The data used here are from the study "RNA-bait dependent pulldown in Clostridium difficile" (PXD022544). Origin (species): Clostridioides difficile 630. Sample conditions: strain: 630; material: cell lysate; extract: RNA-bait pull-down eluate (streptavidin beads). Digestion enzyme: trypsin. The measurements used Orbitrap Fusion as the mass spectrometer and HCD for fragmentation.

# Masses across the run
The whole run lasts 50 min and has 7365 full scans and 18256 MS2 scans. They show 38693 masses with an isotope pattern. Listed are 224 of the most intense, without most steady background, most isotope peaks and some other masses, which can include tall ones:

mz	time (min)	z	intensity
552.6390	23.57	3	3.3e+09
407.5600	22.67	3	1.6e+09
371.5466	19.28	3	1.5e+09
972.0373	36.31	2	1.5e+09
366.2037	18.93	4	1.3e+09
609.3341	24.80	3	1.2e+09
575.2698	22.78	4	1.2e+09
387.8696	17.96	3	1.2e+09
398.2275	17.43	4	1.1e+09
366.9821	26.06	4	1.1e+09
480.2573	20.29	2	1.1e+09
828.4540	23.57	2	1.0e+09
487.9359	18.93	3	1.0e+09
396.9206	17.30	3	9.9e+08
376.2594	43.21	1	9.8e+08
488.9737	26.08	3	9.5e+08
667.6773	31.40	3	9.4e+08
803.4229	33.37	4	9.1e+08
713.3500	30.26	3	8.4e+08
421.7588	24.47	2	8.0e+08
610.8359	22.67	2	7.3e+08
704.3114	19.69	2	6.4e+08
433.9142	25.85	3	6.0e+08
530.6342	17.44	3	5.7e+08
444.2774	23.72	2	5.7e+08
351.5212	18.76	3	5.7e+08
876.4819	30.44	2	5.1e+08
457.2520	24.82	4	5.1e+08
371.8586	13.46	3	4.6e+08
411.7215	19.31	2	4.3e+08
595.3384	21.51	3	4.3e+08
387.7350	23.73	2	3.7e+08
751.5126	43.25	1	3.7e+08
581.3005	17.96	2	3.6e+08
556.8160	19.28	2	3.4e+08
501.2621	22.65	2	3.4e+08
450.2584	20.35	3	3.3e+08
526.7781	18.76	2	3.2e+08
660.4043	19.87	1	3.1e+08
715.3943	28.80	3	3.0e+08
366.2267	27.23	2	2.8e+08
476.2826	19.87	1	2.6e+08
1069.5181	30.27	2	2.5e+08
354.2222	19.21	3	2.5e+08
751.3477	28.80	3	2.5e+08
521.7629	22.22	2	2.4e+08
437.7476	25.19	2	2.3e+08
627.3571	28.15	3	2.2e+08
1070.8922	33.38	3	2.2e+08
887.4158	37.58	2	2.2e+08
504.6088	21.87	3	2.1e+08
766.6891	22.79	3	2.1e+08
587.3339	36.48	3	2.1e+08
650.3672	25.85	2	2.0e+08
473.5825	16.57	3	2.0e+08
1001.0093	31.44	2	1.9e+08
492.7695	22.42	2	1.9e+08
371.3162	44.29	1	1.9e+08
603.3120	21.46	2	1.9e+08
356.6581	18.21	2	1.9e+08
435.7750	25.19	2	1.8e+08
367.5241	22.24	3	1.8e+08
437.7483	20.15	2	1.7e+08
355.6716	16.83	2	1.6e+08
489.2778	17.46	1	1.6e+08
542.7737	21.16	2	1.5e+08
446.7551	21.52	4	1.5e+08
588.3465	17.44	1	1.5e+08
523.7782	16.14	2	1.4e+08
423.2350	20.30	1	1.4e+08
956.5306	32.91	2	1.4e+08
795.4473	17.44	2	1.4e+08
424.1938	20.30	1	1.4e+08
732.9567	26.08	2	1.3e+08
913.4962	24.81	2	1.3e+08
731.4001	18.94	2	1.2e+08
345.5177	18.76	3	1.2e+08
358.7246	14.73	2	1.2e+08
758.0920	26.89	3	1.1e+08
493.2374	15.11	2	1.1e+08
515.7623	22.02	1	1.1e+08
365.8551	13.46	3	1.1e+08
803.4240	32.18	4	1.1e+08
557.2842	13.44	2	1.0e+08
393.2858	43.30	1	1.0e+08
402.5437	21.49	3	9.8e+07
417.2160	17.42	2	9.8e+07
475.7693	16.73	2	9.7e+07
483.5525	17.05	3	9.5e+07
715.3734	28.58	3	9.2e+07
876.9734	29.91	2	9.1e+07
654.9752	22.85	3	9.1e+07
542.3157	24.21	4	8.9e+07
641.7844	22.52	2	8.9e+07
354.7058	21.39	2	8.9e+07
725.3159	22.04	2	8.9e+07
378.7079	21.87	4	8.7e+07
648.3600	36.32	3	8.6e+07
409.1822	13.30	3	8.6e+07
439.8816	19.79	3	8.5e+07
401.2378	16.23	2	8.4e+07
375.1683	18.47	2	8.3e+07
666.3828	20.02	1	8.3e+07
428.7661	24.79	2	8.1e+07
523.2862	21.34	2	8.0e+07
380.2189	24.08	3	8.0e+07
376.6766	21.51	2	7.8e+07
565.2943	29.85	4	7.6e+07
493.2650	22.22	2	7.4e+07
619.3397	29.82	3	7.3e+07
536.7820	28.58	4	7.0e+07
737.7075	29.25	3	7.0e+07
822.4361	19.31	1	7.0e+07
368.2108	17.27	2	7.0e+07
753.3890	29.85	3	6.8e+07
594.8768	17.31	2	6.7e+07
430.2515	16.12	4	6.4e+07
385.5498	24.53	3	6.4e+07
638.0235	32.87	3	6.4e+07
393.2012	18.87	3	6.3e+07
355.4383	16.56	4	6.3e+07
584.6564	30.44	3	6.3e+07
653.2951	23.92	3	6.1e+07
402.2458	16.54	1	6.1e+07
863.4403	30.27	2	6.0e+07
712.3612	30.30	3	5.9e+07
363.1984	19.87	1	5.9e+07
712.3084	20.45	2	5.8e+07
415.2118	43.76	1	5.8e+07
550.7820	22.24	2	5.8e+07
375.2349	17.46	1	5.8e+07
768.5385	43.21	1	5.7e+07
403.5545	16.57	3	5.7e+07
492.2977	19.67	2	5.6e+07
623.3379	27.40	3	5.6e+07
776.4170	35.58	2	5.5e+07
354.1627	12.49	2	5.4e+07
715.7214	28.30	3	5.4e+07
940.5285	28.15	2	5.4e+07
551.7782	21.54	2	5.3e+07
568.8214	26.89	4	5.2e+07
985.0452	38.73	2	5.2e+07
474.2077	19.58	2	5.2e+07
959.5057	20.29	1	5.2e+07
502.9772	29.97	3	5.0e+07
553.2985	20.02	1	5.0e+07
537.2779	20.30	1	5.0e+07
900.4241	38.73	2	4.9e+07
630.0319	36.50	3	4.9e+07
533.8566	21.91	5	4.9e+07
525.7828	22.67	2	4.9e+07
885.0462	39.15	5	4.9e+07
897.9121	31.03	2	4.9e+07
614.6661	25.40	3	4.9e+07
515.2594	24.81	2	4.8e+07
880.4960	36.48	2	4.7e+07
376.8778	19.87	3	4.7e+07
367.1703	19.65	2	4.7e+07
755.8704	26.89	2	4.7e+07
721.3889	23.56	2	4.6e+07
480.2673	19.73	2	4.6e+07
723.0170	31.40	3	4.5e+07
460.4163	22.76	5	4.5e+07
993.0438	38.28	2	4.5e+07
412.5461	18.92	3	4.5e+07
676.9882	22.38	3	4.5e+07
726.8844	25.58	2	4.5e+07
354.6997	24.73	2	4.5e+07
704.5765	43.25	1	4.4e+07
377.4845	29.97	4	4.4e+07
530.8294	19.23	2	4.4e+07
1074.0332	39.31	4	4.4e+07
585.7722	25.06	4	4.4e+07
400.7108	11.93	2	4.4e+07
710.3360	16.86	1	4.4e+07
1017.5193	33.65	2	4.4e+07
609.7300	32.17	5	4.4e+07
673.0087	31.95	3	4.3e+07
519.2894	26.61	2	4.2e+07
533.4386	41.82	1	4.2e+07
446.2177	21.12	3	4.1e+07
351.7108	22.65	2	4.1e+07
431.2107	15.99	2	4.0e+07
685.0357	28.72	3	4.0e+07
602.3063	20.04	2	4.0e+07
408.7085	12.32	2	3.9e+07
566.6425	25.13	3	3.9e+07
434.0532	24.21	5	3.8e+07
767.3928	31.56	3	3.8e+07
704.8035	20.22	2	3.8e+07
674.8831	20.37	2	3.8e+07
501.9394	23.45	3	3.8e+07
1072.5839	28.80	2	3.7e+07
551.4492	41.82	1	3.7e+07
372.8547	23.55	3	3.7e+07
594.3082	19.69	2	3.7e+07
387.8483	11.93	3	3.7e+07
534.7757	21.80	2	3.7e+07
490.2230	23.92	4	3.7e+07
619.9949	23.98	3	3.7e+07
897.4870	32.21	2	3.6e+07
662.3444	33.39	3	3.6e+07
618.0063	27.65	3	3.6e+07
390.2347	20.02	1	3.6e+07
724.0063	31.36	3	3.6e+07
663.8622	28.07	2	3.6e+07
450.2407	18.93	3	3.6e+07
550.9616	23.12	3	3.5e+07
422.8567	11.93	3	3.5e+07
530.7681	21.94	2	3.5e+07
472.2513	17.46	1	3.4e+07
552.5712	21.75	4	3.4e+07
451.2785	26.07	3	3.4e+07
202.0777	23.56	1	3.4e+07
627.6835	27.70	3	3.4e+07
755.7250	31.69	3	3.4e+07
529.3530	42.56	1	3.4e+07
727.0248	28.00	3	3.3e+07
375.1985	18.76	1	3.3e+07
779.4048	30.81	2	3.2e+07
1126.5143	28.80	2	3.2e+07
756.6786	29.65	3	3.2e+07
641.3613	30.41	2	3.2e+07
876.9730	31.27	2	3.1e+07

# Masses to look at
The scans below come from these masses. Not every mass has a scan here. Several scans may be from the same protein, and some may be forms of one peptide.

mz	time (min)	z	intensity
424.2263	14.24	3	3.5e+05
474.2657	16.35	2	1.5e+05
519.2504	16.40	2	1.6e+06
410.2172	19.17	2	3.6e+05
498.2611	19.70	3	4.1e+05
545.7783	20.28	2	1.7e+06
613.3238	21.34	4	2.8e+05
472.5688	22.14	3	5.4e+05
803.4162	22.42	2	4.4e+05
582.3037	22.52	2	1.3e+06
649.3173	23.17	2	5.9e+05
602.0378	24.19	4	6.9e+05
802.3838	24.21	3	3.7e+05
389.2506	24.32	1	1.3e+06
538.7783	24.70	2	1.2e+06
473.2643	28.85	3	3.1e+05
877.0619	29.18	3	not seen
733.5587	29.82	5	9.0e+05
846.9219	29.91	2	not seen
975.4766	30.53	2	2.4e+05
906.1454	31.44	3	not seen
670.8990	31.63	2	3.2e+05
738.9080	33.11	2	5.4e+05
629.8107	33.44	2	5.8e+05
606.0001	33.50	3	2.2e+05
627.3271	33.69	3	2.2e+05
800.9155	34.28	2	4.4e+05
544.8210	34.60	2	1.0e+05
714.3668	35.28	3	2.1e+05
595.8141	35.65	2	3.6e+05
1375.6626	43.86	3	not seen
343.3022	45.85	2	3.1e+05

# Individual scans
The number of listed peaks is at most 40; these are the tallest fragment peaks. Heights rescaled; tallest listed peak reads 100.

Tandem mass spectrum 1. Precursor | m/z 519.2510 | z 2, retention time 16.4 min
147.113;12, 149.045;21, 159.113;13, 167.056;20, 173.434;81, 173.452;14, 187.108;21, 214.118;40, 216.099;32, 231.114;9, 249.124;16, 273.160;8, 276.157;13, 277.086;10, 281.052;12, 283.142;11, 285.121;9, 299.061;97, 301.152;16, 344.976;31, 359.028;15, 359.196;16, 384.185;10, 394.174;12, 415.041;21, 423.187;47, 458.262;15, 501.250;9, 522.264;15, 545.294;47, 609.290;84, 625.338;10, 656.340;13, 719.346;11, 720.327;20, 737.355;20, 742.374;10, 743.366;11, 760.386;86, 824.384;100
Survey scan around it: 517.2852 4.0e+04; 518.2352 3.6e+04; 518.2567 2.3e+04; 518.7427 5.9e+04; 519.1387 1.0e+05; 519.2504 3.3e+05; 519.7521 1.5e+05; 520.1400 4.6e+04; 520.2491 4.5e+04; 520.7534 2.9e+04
Fragment annotation:
147.113 → y1+
276.157 → y2+
423.187 → y3+
522.264 → y4+
609.290 → y5+
737.355 → y6+
824.384 → y7+
214.118 → b3+
301.152 → b4+
359.196 → y3-CH4SO+
458.262 → y4-CH4SO+
545.294 → y5-CH4SO+
719.346 → y6-H2O+
720.327 → y6-NH3+
760.386 → y7-CH4SO+
283.142 → b4-H2O+
Putative peptide: GGVSQSVM(ox)EK (confidence 0.99)
Source protein: (R)-2-hydroxy-4-methylpentanoate CoA-transferase (hadA, Q5U921)

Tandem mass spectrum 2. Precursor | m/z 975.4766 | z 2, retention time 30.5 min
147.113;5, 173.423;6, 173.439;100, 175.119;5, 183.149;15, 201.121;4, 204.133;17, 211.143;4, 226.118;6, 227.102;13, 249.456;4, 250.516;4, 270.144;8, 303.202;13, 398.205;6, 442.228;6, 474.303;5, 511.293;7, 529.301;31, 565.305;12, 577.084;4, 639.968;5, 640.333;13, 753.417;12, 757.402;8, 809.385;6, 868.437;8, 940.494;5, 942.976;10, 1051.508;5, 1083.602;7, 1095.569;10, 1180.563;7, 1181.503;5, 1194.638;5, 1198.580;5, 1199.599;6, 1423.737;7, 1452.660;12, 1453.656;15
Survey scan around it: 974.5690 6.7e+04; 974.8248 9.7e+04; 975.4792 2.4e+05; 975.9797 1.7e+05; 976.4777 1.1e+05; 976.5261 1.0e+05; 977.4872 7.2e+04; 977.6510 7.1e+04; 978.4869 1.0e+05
Fragment annotation:
175.119 → y1+
565.305 → y4+
809.385 → y6+
1051.508 → y8+
1180.563 → y9+
1452.660 → y12+
270.144 → b3-H2O+
1453.656 → y12+ 13C
Putative peptide: STVPIGTNEEIEDYINR (confidence 0.90)
Source protein: UDP-glucose 6-dehydrogenase (rkpK, Q183L0)

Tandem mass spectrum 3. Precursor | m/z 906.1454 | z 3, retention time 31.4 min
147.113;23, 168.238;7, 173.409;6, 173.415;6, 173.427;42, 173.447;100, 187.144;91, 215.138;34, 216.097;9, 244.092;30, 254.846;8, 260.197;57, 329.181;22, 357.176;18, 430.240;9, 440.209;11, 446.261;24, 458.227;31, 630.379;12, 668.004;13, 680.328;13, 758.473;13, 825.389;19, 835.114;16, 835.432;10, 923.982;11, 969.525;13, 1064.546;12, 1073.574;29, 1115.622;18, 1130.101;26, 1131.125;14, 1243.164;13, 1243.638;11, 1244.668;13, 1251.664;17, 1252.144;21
Fragment annotation: none made
Putative peptide: none found

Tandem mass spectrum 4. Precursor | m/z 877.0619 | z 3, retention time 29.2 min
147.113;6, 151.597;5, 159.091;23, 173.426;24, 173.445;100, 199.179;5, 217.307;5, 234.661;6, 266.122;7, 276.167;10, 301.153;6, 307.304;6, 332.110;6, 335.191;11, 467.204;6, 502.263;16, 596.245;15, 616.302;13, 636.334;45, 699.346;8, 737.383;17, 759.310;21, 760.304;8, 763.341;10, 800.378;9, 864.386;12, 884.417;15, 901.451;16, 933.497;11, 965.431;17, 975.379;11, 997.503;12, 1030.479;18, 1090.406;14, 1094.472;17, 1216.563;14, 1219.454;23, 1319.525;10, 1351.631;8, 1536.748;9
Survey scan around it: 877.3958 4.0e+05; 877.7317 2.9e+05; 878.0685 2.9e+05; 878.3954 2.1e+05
Fragment annotation:
147.113 → y1+
335.191 → y3+
636.334 → y6+
737.383 → y7+
884.417 → y8+
997.503 → y9+
266.122 → b2+
467.204 → b4+
596.245 → b5+
759.310 → b6+
975.379 → b8+
1090.406 → b9+
1219.454 → b10+
760.304 → b13++
864.386 → b15-H2O++
301.153 → VNS internal
332.110 → TDD internal
Putative peptide: HQSNEYTDDEVNSLIM(ox)TPGFSTK (confidence 0.99)
Source protein: Chemotaxis protein CheA (cheA, Q188Y5)

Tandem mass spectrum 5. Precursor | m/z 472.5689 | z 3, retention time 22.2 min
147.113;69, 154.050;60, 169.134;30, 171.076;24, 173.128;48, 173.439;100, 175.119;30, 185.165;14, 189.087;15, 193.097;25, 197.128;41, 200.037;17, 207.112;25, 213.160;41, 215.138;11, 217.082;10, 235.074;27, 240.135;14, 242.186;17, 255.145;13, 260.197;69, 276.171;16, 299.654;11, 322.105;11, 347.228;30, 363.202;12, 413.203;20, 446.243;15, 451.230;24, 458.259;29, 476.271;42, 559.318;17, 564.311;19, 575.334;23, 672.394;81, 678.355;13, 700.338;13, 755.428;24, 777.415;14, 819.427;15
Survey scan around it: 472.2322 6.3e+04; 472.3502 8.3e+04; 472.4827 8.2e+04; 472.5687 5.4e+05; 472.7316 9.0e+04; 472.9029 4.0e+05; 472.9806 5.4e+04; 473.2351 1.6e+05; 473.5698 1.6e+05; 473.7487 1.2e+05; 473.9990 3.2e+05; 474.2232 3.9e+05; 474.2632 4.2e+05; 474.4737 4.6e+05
Fragment annotation:
147.113 → y1+
260.197 → y2+
347.228 → y3+
476.271 → y4+
575.334 → y5+
672.394 → y6+
819.427 → y7+
235.074 → b2+
322.105 → b3+
242.186 → y2-H2O+
458.259 → y4-H2O+
755.428 → y7-CH4SO+
171.076 → b2-CH4SO+
363.202 → SFK internal
413.203 → PVES internal
Putative peptide: SM(ox)SFKM(ox)PVESLK (confidence 0.99)
Source protein: Anaerobic nitric oxide reductase flavorubredoxin (FlRd) (FlavoRb) (norV, Q18B19)

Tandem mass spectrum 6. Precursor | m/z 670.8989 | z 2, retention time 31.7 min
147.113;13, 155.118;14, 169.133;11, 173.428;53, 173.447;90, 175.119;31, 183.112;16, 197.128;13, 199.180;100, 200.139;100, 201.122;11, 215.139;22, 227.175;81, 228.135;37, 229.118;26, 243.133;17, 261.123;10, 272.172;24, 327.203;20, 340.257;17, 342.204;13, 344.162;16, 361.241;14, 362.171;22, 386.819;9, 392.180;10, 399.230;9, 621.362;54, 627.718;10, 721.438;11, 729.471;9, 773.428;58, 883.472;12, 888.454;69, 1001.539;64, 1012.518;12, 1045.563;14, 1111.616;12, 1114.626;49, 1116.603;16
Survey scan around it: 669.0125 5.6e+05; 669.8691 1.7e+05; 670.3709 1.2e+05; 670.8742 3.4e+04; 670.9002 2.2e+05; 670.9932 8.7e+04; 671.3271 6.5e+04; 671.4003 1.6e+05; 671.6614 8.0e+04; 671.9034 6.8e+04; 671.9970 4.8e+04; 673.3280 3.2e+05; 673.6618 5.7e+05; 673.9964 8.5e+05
Fragment annotation:
175.119 → y1+
773.428 → y7+
888.454 → y8+
1001.539 → y9+
1114.626 → y10+
227.175 → b2+
340.257 → b3+
199.180 → a2+
183.112 → SI-H2O internal
200.139 → IN-CO internal
201.122 → SI internal
228.135 → IN internal
229.118 → ID internal
342.204 → IID internal
Putative peptide: LIIIDGNSIINR (confidence 0.90)
Source protein: DNA polymerase I (polA, Q18AY7)

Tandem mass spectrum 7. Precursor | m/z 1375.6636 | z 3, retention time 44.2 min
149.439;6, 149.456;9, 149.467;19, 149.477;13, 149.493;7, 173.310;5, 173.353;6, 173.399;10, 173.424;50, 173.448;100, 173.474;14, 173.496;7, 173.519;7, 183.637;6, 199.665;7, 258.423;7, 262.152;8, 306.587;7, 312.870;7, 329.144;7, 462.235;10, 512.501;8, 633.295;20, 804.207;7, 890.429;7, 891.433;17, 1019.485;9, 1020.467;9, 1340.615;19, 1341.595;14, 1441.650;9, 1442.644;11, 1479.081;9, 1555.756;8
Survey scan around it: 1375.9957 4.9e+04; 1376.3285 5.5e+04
Fragment annotation: none made
Putative peptide: no confident match

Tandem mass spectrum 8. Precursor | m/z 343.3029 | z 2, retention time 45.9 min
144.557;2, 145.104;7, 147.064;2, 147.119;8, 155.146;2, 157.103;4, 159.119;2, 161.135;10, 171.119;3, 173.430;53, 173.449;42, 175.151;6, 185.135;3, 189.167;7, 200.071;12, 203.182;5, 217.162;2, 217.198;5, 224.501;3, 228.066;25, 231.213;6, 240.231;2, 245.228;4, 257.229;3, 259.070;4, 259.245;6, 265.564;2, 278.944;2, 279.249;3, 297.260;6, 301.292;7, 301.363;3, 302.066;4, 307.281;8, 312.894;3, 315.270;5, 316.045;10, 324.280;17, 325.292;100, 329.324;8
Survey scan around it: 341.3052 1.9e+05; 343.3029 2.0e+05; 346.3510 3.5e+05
Fragment annotation: none made
Putative peptide: unidentified

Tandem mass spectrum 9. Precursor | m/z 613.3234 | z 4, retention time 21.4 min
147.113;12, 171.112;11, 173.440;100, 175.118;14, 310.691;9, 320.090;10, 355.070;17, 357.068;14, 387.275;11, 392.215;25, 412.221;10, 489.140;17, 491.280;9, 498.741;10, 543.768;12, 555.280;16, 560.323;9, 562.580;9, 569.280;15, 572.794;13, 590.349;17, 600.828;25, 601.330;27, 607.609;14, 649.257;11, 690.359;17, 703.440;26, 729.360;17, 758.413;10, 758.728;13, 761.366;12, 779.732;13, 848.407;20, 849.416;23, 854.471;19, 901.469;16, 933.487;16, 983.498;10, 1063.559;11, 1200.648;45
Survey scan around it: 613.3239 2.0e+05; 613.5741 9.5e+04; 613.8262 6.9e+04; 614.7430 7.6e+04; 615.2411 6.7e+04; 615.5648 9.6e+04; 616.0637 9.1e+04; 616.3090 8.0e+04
Fragment annotation:
147.113 → y1+
690.359 → y6+
1200.648 → y11+
600.828 → y11++
933.487 → y18++
779.732 → y23+++
171.112 → b2+
569.280 → b12++
901.469 → y18-CH4SO++
412.221 → PGEK internal
601.330 → y11++ 13C
Putative peptide: IGQGTKPGM(ox)GGHLPGEKVTEEIAK (confidence 0.90)
Source protein: Oxidative stress glutamate synthase (CD630_08280, Q18A21)

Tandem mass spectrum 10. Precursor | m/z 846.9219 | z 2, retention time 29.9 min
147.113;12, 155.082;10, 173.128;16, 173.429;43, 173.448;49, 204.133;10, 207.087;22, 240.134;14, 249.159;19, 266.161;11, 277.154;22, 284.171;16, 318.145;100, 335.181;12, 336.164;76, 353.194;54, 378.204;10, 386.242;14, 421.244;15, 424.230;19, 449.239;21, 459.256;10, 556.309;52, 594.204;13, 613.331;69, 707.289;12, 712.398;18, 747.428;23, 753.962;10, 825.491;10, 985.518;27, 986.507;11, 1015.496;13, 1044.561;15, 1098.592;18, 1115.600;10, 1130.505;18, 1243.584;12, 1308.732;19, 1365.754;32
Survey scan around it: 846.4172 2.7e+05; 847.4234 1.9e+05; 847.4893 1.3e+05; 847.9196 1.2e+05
Fragment annotation: none made
Putative peptide: unidentified

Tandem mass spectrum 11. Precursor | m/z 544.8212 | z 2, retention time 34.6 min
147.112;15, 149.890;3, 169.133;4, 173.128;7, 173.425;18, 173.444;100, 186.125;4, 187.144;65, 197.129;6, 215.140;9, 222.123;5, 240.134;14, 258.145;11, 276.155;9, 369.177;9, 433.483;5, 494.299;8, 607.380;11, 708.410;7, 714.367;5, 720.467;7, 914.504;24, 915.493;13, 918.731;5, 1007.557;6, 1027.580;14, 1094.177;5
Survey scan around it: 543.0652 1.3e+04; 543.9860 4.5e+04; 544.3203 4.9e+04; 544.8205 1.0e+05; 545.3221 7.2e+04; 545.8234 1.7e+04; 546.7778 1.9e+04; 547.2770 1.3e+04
Fragment annotation:
147.112 → y1+
494.299 → y4+
607.380 → y5+
720.467 → y6+
240.134 → b2+
369.177 → b3+
222.123 → b2-H2O+
Putative peptide: (pyro)-QKEILSFLK (confidence 0.99)
Source protein: Replication restart protein PriA (priA, Q182S5)

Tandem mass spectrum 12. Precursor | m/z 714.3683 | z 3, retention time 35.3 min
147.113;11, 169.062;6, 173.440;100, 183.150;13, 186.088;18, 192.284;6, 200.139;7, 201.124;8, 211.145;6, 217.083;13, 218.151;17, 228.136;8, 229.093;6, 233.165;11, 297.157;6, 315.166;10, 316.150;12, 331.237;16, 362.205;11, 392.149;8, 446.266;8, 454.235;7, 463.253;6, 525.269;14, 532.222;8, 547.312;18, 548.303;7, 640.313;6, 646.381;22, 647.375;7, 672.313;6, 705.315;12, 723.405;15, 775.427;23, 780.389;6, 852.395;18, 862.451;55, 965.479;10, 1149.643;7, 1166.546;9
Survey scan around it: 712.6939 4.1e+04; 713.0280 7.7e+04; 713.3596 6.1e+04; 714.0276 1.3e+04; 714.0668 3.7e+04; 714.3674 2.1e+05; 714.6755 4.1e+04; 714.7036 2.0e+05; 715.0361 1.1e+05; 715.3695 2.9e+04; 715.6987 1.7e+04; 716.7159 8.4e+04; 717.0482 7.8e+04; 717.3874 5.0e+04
Fragment annotation:
147.113 → y1+
218.151 → y2+
331.237 → y3+
446.266 → y4+
547.312 → y5+
646.381 → y6+
775.427 → y7+
862.451 → y8+
186.088 → b2+
705.315 → b6+
852.395 → b7+
965.479 → b8+
1166.546 → b10+
640.313 → b11++
200.139 → y2-H2O+
201.124 → y2-NH3+
169.062 → b2-NH3+
217.083 → SE internal
228.136 → NL internal
297.157 → LSN-H2O internal
315.166 → LSN internal
316.150 → SEV internal
392.149 → DEF internal
Putative peptide: ANFKDEFLSNLSEVTDIAK (confidence 0.90)
Source protein: Anaerobic nitric oxide reductase flavorubredoxin (FlRd) (FlavoRb) (norV, Q18B19)

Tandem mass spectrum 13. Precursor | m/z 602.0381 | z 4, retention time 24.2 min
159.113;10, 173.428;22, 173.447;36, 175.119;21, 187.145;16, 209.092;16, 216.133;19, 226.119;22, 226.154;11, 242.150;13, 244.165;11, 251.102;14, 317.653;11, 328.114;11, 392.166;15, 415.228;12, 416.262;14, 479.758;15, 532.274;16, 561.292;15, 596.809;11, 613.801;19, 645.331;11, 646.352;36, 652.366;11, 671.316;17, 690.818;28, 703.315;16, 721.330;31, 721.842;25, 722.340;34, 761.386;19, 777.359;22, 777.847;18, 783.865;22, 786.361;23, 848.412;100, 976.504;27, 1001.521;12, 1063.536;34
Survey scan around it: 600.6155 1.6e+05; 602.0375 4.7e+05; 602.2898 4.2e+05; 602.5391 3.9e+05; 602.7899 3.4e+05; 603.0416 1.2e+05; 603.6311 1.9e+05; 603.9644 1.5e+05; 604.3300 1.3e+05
Fragment annotation:
175.119 → y1+
416.262 → y3+
646.352 → y5+
761.386 → y6+
848.412 → y7+
976.504 → y8+
1063.536 → y9+
532.274 → y9++
613.801 → y10++
671.316 → y11++
721.842 → y12++
786.361 → y13++
317.653 → b5++
721.330 → b6+
777.359 → y13-H2O++
777.847 → y13-NH3++
226.119 → b2-NH3+
703.315 → b6-H2O+
216.133 → SK internal
226.154 → KP internal
242.150 → QL internal
251.102 → YS internal
392.166 → PFM(ox) internal
722.340 → y12++ 13C
Putative peptide: NKPFM(ox)SLETDYSKSDTEQLR (confidence 0.99)
Source protein: 2-hydroxyacyl-CoA dehydratase (CD630_17490, Q186V7)

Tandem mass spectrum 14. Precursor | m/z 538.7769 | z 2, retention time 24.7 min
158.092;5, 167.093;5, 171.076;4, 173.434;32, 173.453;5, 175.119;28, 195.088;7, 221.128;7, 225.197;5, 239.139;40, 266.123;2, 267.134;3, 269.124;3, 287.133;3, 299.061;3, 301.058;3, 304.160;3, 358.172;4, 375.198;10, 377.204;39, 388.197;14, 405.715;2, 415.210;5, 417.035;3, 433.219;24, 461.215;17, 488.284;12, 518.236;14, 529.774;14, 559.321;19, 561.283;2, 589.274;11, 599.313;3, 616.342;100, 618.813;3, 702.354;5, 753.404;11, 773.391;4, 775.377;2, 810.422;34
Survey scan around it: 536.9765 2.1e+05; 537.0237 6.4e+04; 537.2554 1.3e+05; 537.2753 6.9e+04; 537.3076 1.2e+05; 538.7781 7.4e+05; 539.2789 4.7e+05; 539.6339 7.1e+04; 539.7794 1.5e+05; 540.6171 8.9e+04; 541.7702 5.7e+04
Fragment annotation:
175.119 → y1+
304.160 → y2+
375.198 → y3+
488.284 → y4+
589.274 → b6+
702.354 → b7+
773.391 → b8+
158.092 → y1-NH3+
287.133 → y2-NH3+
358.172 → y3-NH3+
599.313 → y5-H2O+
529.774 → parent-H2O++
Putative peptide: GMTVAELAER (confidence 0.40)
Source protein: Transcriptional regulator, Phage-type (CD630_29270, Q184B4), if the peptide is right

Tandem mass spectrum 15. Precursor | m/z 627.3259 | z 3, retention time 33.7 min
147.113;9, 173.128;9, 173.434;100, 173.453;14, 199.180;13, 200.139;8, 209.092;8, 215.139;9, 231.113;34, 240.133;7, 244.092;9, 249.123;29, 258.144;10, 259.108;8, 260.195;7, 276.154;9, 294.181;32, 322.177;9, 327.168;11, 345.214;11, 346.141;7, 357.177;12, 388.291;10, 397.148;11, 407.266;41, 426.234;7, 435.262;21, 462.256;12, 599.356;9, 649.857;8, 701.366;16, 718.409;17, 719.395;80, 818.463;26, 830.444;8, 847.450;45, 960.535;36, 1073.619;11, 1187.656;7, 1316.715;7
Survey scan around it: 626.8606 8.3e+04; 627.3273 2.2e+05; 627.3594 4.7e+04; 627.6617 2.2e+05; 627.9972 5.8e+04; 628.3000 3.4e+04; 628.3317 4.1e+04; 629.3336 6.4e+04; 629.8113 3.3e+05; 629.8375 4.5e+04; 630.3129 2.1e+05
Fragment annotation:
147.113 → y1+
260.195 → y2+
388.291 → y3+
718.409 → y6+
847.450 → y7+
960.535 → y8+
1073.619 → y9+
1187.656 → y10+
1316.715 → y11+
649.857 → y11-H2O++
259.108 → b2-H2O+
346.141 → b3-H2O+
249.123 → a2+
357.177 → IEN internal
Putative peptide: EFSSIENLIENTDKLK (confidence 0.50); or EFSSIENLLENTDKLK (confidence 0.50)
Leucine and isoleucine cannot be told apart here.
Source protein: DNA polymerase I (polA, Q18AY7)

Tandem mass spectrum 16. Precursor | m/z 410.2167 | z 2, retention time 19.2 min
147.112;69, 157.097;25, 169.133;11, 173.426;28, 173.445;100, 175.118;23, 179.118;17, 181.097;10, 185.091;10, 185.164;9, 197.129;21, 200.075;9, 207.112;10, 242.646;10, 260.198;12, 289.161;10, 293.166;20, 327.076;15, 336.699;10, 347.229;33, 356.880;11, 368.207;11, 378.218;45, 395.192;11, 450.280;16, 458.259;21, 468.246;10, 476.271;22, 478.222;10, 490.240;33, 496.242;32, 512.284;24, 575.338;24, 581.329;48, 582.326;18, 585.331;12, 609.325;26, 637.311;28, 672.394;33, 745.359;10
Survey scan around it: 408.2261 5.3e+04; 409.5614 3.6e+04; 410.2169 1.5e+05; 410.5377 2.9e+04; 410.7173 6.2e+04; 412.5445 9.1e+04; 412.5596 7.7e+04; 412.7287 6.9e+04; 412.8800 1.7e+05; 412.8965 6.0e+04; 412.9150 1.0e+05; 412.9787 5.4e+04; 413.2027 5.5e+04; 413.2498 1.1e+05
Relative to scan 5, this peptide measures about 596.27 Da lighter. The peaks in common include scan 5's y1+, y2+, y3+, y4+, y5+ and y6+.
Fragment annotation:
147.112 → y1+
260.198 → y2+
347.229 → y3+
476.271 → y4+
575.338 → y5+
672.394 → y6+
336.699 → y6++
458.259 → y4-H2O+
181.097 → b2-CH4SO+
496.242 → b5-CH4SO+
609.325 → b6-CH4SO+
378.218 → parent-CH4SO++
Putative peptide: M(ox)PVESLK (confidence 0.99)
Source protein: Anaerobic nitric oxide reductase flavorubredoxin (FlRd) (FlavoRb) (norV, Q18B19)

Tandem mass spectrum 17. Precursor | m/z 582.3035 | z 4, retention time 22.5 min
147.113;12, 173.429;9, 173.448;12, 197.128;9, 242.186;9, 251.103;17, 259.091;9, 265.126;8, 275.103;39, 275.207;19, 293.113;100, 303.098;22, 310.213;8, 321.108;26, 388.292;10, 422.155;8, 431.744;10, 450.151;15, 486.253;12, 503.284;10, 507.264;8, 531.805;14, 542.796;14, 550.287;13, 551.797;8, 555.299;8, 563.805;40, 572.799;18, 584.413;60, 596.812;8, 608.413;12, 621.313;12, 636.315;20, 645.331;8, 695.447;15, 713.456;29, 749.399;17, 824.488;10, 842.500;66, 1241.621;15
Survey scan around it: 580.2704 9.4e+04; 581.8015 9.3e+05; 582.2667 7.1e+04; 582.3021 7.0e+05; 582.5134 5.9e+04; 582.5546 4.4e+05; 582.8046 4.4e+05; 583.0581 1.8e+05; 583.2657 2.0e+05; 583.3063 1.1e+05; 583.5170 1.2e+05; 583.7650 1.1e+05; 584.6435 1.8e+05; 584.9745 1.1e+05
Fragment annotation:
147.113 → y1+
275.207 → y2+
388.292 → y3+
293.113 → b2+
422.155 → b3+
275.103 → b2-H2O+
Putative peptide: YEEEVSLRATAENEFVALKK (confidence 0.80)

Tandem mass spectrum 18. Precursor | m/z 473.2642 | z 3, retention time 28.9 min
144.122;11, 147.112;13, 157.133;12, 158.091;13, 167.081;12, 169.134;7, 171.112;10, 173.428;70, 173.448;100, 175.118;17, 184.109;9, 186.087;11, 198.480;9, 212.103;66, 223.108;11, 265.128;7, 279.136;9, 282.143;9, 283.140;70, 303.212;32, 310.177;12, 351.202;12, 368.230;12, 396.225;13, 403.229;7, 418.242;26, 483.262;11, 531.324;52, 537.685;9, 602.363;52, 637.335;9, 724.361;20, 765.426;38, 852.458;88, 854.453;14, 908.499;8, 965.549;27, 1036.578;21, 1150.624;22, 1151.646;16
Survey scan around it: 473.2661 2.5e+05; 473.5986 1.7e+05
Fragment annotation:
147.112 → y1+
303.212 → y2+
418.242 → y3+
531.324 → y4+
602.363 → y5+
765.426 → y6+
852.458 → y7+
965.549 → y8+
1036.578 → y9+
1150.624 → y10+
171.112 → b2+
283.140 → PNA internal
396.225 → LPNA internal
Putative peptide: GLPNALSYAIDRK (confidence 0.99)
Source protein: ABC-type transport system, oligopeptide-family extracellular solute-binding protein (oppA, Q18A51)

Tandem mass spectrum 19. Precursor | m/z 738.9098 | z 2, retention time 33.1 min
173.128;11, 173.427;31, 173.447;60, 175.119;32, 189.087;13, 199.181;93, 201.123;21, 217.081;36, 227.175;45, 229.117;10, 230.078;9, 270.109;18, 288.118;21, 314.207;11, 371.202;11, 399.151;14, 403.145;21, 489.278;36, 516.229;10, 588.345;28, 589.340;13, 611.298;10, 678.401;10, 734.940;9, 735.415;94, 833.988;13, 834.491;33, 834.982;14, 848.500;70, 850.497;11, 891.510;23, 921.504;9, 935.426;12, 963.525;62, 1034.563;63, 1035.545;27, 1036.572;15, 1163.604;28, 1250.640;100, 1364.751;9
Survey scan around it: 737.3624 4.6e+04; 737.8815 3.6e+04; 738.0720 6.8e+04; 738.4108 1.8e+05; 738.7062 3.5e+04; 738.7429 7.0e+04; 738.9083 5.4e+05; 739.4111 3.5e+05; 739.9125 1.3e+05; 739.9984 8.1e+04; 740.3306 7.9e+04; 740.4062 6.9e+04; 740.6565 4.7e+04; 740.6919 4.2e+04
Fragment annotation:
175.119 → y1+
489.278 → y4+
588.345 → y5+
735.415 → y6+
848.500 → y7+
963.525 → y8+
1034.563 → y9+
1163.604 → y10+
1250.640 → y11+
227.175 → b2+
314.207 → b3+
371.202 → y3-NH3+
611.298 → b6-H2O+
199.181 → a2+
173.128 → LS-CO internal
189.087 → SE-CO internal
201.123 → LS internal
217.081 → SE internal
229.117 → DI internal
270.109 → SEA-H2O internal
288.118 → SEA internal
403.145 → SEAD internal
Putative peptide: LLSEADIFVTNVR (confidence 0.99)
Source protein: (R)-2-hydroxy-4-methylpentanoate CoA-transferase (hadA, Q5U921)

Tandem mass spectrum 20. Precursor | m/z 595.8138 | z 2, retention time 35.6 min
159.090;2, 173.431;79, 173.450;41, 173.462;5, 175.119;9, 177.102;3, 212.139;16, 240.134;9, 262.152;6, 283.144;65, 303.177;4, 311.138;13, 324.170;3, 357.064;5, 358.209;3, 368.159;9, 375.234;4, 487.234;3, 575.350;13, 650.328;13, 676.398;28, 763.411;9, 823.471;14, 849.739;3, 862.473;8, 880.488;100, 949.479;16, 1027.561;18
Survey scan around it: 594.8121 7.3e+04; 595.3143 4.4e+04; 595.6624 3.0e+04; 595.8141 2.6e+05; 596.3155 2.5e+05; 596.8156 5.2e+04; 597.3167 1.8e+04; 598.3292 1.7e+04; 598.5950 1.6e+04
Fragment annotation:
175.119 → y1+
262.152 → y2+
375.234 → y3+
575.350 → y5+
676.398 → y6+
823.471 → y7+
880.488 → y8+
1027.561 → y9+
311.138 → b2+
368.159 → b3+
358.209 → y3-NH3+
862.473 → y8-H2O+
283.144 → a2+
Putative peptide: YFGFTSLLSR (confidence 0.99)
Source protein: DNA polymerase I (polA, Q18AY7)

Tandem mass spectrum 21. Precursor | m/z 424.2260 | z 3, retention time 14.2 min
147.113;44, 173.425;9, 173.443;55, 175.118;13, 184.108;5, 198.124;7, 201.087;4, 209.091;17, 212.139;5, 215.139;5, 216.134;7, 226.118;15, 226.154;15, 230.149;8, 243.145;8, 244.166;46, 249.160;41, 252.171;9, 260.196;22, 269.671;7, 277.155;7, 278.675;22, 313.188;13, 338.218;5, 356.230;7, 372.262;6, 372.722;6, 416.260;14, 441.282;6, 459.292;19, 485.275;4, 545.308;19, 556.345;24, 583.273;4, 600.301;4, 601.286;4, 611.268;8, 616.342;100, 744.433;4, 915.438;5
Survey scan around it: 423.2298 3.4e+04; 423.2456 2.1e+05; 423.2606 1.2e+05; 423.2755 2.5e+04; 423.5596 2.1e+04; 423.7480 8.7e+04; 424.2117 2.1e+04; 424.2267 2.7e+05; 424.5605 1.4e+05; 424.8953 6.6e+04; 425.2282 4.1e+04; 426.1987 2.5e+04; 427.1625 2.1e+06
Fragment annotation:
147.113 → y1+
244.166 → y2+
372.262 → y3+
459.292 → y4+
230.149 → y4++
556.345 → y5+
278.675 → y5++
915.438 → y8+
243.145 → b2+
356.230 → b3+
485.275 → b4+
600.301 → b5+
226.154 → y2-H2O+
441.282 → y4-H2O+
269.671 → y5-H2O++
226.118 → b2-NH3+
338.218 → b3-H2O+
583.273 → b5-NH3+
313.188 → PSK internal
Putative peptide: NKIEDDPSKPK (confidence 0.99)
Source protein: Stage 0 sporulation protein A homolog (CD630_17820, Q186Z2)

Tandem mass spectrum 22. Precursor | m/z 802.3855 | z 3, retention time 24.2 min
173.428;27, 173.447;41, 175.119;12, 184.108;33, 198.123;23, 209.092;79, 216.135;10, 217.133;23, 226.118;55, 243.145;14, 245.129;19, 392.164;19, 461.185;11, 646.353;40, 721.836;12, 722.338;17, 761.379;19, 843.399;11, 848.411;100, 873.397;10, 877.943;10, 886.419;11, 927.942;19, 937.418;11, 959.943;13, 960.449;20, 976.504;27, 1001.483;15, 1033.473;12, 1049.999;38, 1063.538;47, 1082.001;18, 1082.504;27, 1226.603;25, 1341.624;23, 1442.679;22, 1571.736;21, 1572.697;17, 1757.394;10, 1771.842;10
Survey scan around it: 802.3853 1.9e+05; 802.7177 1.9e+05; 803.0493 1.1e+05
The same neutral mass as scan 13, in a different charge state and at about the same time. Recurring here: scan 13's y1+, y5+, y6+, y7+, y8+, y9+ and y12++.
Fragment annotation:
175.119 → y1+
646.353 → y5+
761.379 → y6+
848.411 → y7+
976.504 → y8+
1063.538 → y9+
1226.603 → y10+
1341.624 → y11+
1442.679 → y12+
721.836 → y12++
1571.736 → y13+
1771.842 → y15+
886.419 → y15++
959.943 → y16++
1033.473 → y17++
1082.001 → y18++
243.145 → b2+
927.942 → y16-CH4SO++
1049.999 → y18-CH4SO++
226.118 → b2-NH3+
198.123 → SK-H2O internal
216.135 → SK internal
217.133 → PF-CO internal
245.129 → PF internal
392.164 → PFM(ox) internal
722.338 → y12++ 13C
960.449 → y16++ 13C
1082.504 → y18++ 13C
Putative peptide: NKPFM(ox)SLETDYSKSDTEQLR (confidence 0.99)
Source protein: 2-hydroxyacyl-CoA dehydratase (CD630_17490, Q186V7)

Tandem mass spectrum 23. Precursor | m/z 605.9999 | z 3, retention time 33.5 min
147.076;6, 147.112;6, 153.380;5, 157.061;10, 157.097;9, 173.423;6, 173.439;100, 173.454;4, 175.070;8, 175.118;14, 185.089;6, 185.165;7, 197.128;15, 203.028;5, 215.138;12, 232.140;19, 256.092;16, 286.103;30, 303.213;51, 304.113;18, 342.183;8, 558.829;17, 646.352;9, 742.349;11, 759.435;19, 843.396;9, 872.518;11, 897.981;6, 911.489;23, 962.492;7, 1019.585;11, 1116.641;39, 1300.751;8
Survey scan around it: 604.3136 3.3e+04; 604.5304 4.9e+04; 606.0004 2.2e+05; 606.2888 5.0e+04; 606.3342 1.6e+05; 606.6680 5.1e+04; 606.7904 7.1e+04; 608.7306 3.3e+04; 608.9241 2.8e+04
Fragment annotation:
175.118 → y1+
303.213 → y2+
646.352 → y5+
759.435 → y6+
872.518 → y7+
1019.585 → y8+
1116.641 → y9+
558.829 → y9++
175.070 → b2+
304.113 → b3+
157.061 → b2-H2O+
286.103 → b3-H2O+
147.076 → a2+
342.183 → PPF internal
Putative peptide: SSEIVSPPFILDIDKR (confidence 0.99)
Source protein: Stage 0 sporulation protein A homolog (CD630_17820, Q186Z2)

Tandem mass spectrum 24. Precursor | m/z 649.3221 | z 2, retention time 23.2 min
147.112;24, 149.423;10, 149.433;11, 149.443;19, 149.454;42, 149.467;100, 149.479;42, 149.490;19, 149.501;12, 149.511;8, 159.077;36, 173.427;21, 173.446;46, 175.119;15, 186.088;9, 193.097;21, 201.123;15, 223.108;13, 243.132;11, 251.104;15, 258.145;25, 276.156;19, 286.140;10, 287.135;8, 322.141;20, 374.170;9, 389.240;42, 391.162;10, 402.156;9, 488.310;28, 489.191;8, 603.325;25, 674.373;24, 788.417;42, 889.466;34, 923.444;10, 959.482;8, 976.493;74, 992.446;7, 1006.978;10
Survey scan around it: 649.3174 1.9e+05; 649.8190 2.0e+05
Fragment annotation:
147.112 → y1+
276.156 → y2+
389.240 → y3+
488.310 → y4+
674.373 → y6+
788.417 → y7+
889.466 → y8+
976.493 → y9+
159.077 → b2+
322.141 → b3+
258.145 → y2-H2O+
959.482 → y9-NH3+
391.162 → b4-H2O+
186.088 → NA internal
223.108 → YS-CO internal
243.132 → LE internal
251.104 → YS internal
286.140 → ADV internal
287.135 → TNA internal
374.170 → STNA internal
Putative peptide: TGYSTNADVLEK (confidence 0.90)
Source protein: DNA polymerase I (polA, Q18AY7)

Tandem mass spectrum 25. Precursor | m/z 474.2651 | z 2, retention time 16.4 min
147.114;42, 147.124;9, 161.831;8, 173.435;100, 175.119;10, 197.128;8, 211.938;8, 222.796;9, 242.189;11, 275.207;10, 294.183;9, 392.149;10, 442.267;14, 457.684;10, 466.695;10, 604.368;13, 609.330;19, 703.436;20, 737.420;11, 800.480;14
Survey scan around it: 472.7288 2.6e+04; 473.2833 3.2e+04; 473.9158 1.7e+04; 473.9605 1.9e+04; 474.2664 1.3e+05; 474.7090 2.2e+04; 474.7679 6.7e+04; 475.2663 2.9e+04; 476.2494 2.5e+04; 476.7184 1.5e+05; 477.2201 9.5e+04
Relative to scan 16, this peptide measures about 128.10 Da heavier. Shared peaks include that scan's y1+. Shifted by that mass: scan 16's y4+ to 604.368 (y5+ here), y5+ to 703.436 (y6+ here), y6+ to 800.480 (y7+ here).
Fragment annotation:
147.114 → y1+
275.207 → y2+
604.368 → y5+
703.436 → y6+
800.480 → y7+
737.420 → b7-CH4SO+
442.267 → parent-CH4SO++
Putative peptide: M(ox)PVESLKK (confidence 0.99)
Source protein: Anaerobic nitric oxide reductase flavorubredoxin (FlRd) (FlavoRb) (norV, Q18B19)

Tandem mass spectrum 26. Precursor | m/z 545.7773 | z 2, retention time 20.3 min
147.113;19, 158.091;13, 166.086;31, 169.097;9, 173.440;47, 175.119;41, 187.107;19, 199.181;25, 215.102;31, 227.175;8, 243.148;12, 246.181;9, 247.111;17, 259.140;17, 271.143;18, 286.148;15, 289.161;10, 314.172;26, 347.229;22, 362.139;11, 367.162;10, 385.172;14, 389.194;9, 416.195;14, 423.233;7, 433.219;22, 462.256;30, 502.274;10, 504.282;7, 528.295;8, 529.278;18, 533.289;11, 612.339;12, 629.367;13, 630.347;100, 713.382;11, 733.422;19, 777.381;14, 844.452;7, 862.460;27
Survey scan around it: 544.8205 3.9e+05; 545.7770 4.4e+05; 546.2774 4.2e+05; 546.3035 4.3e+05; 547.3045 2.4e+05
Fragment annotation: none made
Putative peptide: unidentified

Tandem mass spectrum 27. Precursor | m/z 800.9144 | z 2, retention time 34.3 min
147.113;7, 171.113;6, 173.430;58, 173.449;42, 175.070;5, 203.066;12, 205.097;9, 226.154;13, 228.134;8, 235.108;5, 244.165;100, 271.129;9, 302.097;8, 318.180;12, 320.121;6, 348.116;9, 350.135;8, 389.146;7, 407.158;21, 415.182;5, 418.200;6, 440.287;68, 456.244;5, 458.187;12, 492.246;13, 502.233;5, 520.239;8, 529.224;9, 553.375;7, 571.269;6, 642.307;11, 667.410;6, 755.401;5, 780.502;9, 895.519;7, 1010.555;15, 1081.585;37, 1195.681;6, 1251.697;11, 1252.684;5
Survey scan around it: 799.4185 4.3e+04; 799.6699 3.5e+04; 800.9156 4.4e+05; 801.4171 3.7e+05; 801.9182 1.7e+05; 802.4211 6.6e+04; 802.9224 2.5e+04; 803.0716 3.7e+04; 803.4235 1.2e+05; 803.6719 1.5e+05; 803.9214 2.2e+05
Fragment annotation:
147.113 → y1+
244.165 → y2+
440.287 → y4+
553.375 → y5+
667.410 → y6+
780.502 → y7+
895.519 → y8+
1010.555 → y9+
1081.585 → y10+
1251.697 → y12+
203.066 → b2+
350.135 → b3+
407.158 → b4+
520.239 → b5+
226.154 → y2-H2O+
389.146 → b4-H2O+
502.233 → b5-H2O+
175.070 → a2+
492.246 → a5+
171.113 → GL internal
205.097 → FG internal
228.134 → LN internal
302.097 → ADD internal
318.180 → FGL internal
415.182 → LADD internal
456.244 → DLNI internal
458.187 → DDLN internal
Putative peptide: SDFGLADDLNIPVPK (confidence 0.99)
Source protein: DNA polymerase I (polA, Q18AY7)

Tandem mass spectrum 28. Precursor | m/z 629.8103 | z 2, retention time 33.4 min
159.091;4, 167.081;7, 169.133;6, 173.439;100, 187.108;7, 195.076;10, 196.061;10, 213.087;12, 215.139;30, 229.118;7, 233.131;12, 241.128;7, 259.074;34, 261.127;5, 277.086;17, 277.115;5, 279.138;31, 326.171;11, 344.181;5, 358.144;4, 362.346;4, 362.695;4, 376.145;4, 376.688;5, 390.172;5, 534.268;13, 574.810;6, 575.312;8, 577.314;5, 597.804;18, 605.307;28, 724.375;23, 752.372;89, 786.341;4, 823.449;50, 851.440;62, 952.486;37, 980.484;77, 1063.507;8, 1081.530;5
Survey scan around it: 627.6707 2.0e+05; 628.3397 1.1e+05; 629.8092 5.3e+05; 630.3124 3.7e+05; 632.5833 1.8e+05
Fragment annotation:
279.138 → y2+
534.268 → b4+
605.307 → b5+
752.372 → b6+
376.688 → b6++
851.440 → b7+
980.484 → b8+
215.139 → y2-CH4SO+
261.127 → y2-H2O+
344.181 → y3-CH4SO+
390.172 → y3-H2O+
241.128 → b2-NH3+
577.314 → a5+
724.375 → a6+
823.449 → a7+
952.486 → a8+
229.118 → VE internal
259.074 → EM(ox)-H2O internal
277.086 → EM(ox) internal
Putative peptide: TRFEAFVEM(ox)L (confidence 0.99)
Source protein: 2-hydroxyacyl-CoA dehydratase (CD630_17490, Q186V7)

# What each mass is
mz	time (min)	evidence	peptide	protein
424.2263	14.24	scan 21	NKIEDDPSKPK	Stage 0 sporulation protein A homolog (Q186Z2)
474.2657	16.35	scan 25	M(ox)PVESLKK	norV
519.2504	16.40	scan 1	GGVSQSVM(ox)EK	hadA
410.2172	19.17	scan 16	M(ox)PVESLK	norV
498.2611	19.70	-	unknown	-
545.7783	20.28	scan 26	unknown	-
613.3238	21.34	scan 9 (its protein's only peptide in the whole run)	IGQGTKPGM(ox)GGHLPGEKVTEEIAK	Oxidative stress glutamate synthase (Q18A21) (rests on one peptide)
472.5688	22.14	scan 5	SM(ox)SFKM(ox)PVESLK	norV
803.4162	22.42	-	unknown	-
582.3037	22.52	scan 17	YEEEVSLRATAENEFVALKK (uncertain)	-
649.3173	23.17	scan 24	TGYSTNADVLEK	polA
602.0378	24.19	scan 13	NKPFM(ox)SLETDYSKSDTEQLR	2-hydroxyacyl-CoA dehydratase (Q186V7)
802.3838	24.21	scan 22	NKPFM(ox)SLETDYSKSDTEQLR	2-hydroxyacyl-CoA dehydratase (Q186V7)
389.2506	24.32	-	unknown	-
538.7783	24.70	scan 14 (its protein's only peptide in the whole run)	GMTVAELAER (only a guess)	Transcriptional regulator, Phage-type (Q184B4), if the peptide is right (rests on one peptide)
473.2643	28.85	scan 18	GLPNALSYAIDRK	oppA
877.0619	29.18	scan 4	HQSNEYTDDEVNSLIM(ox)TPGFSTK	cheA
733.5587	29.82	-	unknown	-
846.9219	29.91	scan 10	unknown	-
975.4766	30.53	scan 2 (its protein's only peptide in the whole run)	STVPIGTNEEIEDYINR	rkpK (rests on one peptide)
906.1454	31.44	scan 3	unknown	-
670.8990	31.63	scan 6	LIIIDGNSIINR	polA
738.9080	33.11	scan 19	LLSEADIFVTNVR	hadA
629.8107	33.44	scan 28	TRFEAFVEM(ox)L	2-hydroxyacyl-CoA dehydratase (Q186V7)
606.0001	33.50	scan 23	SSEIVSPPFILDIDKR	Stage 0 sporulation protein A homolog (Q186Z2)
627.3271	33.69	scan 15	EFSSIENLIENTDKLK (I or L uncertain)	polA
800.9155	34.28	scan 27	SDFGLADDLNIPVPK	polA
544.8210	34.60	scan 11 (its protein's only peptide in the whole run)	(pyro)-QKEILSFLK	priA (rests on one peptide)
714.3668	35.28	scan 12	ANFKDEFLSNLSEVTDIAK	norV
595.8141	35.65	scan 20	YFGFTSLLSR	polA
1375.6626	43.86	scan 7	unknown	-
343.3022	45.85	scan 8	unknown	-

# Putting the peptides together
- Scans 1 and 19: 2 peptides of (R)-2-hydroxy-4-methylpentanoate CoA-transferase (hadA, Q5U921). These scans cover residues 87-99 and 149-158 of its 399 residues.
- Scans 5, 12, 16 and 25: 4 peptides of Anaerobic nitric oxide reductase flavorubredoxin (FlRd) (FlavoRb) (norV, Q18B19). These scans cover residues 54-72 and 361-373 of its 397 residues.
- Scans 6, 15, 20, 24 and 27: 5 peptides of DNA polymerase I (polA, Q18AY7). These scans cover residues 5-16, 207-222, 274-283, 559-570 and 723-737 of its 882 residues.
- Scans 13, 22 and 28: 2 peptides of 2-hydroxyacyl-CoA dehydratase (CD630_17490, Q186V7). These scans cover residues 354-383 of its 383 residues.
- Scans 21 and 23: 2 peptides of Stage 0 sporulation protein A homolog (CD630_17820, Q186Z2). These scans cover residues 143-158 and 218-228 of its 244 residues.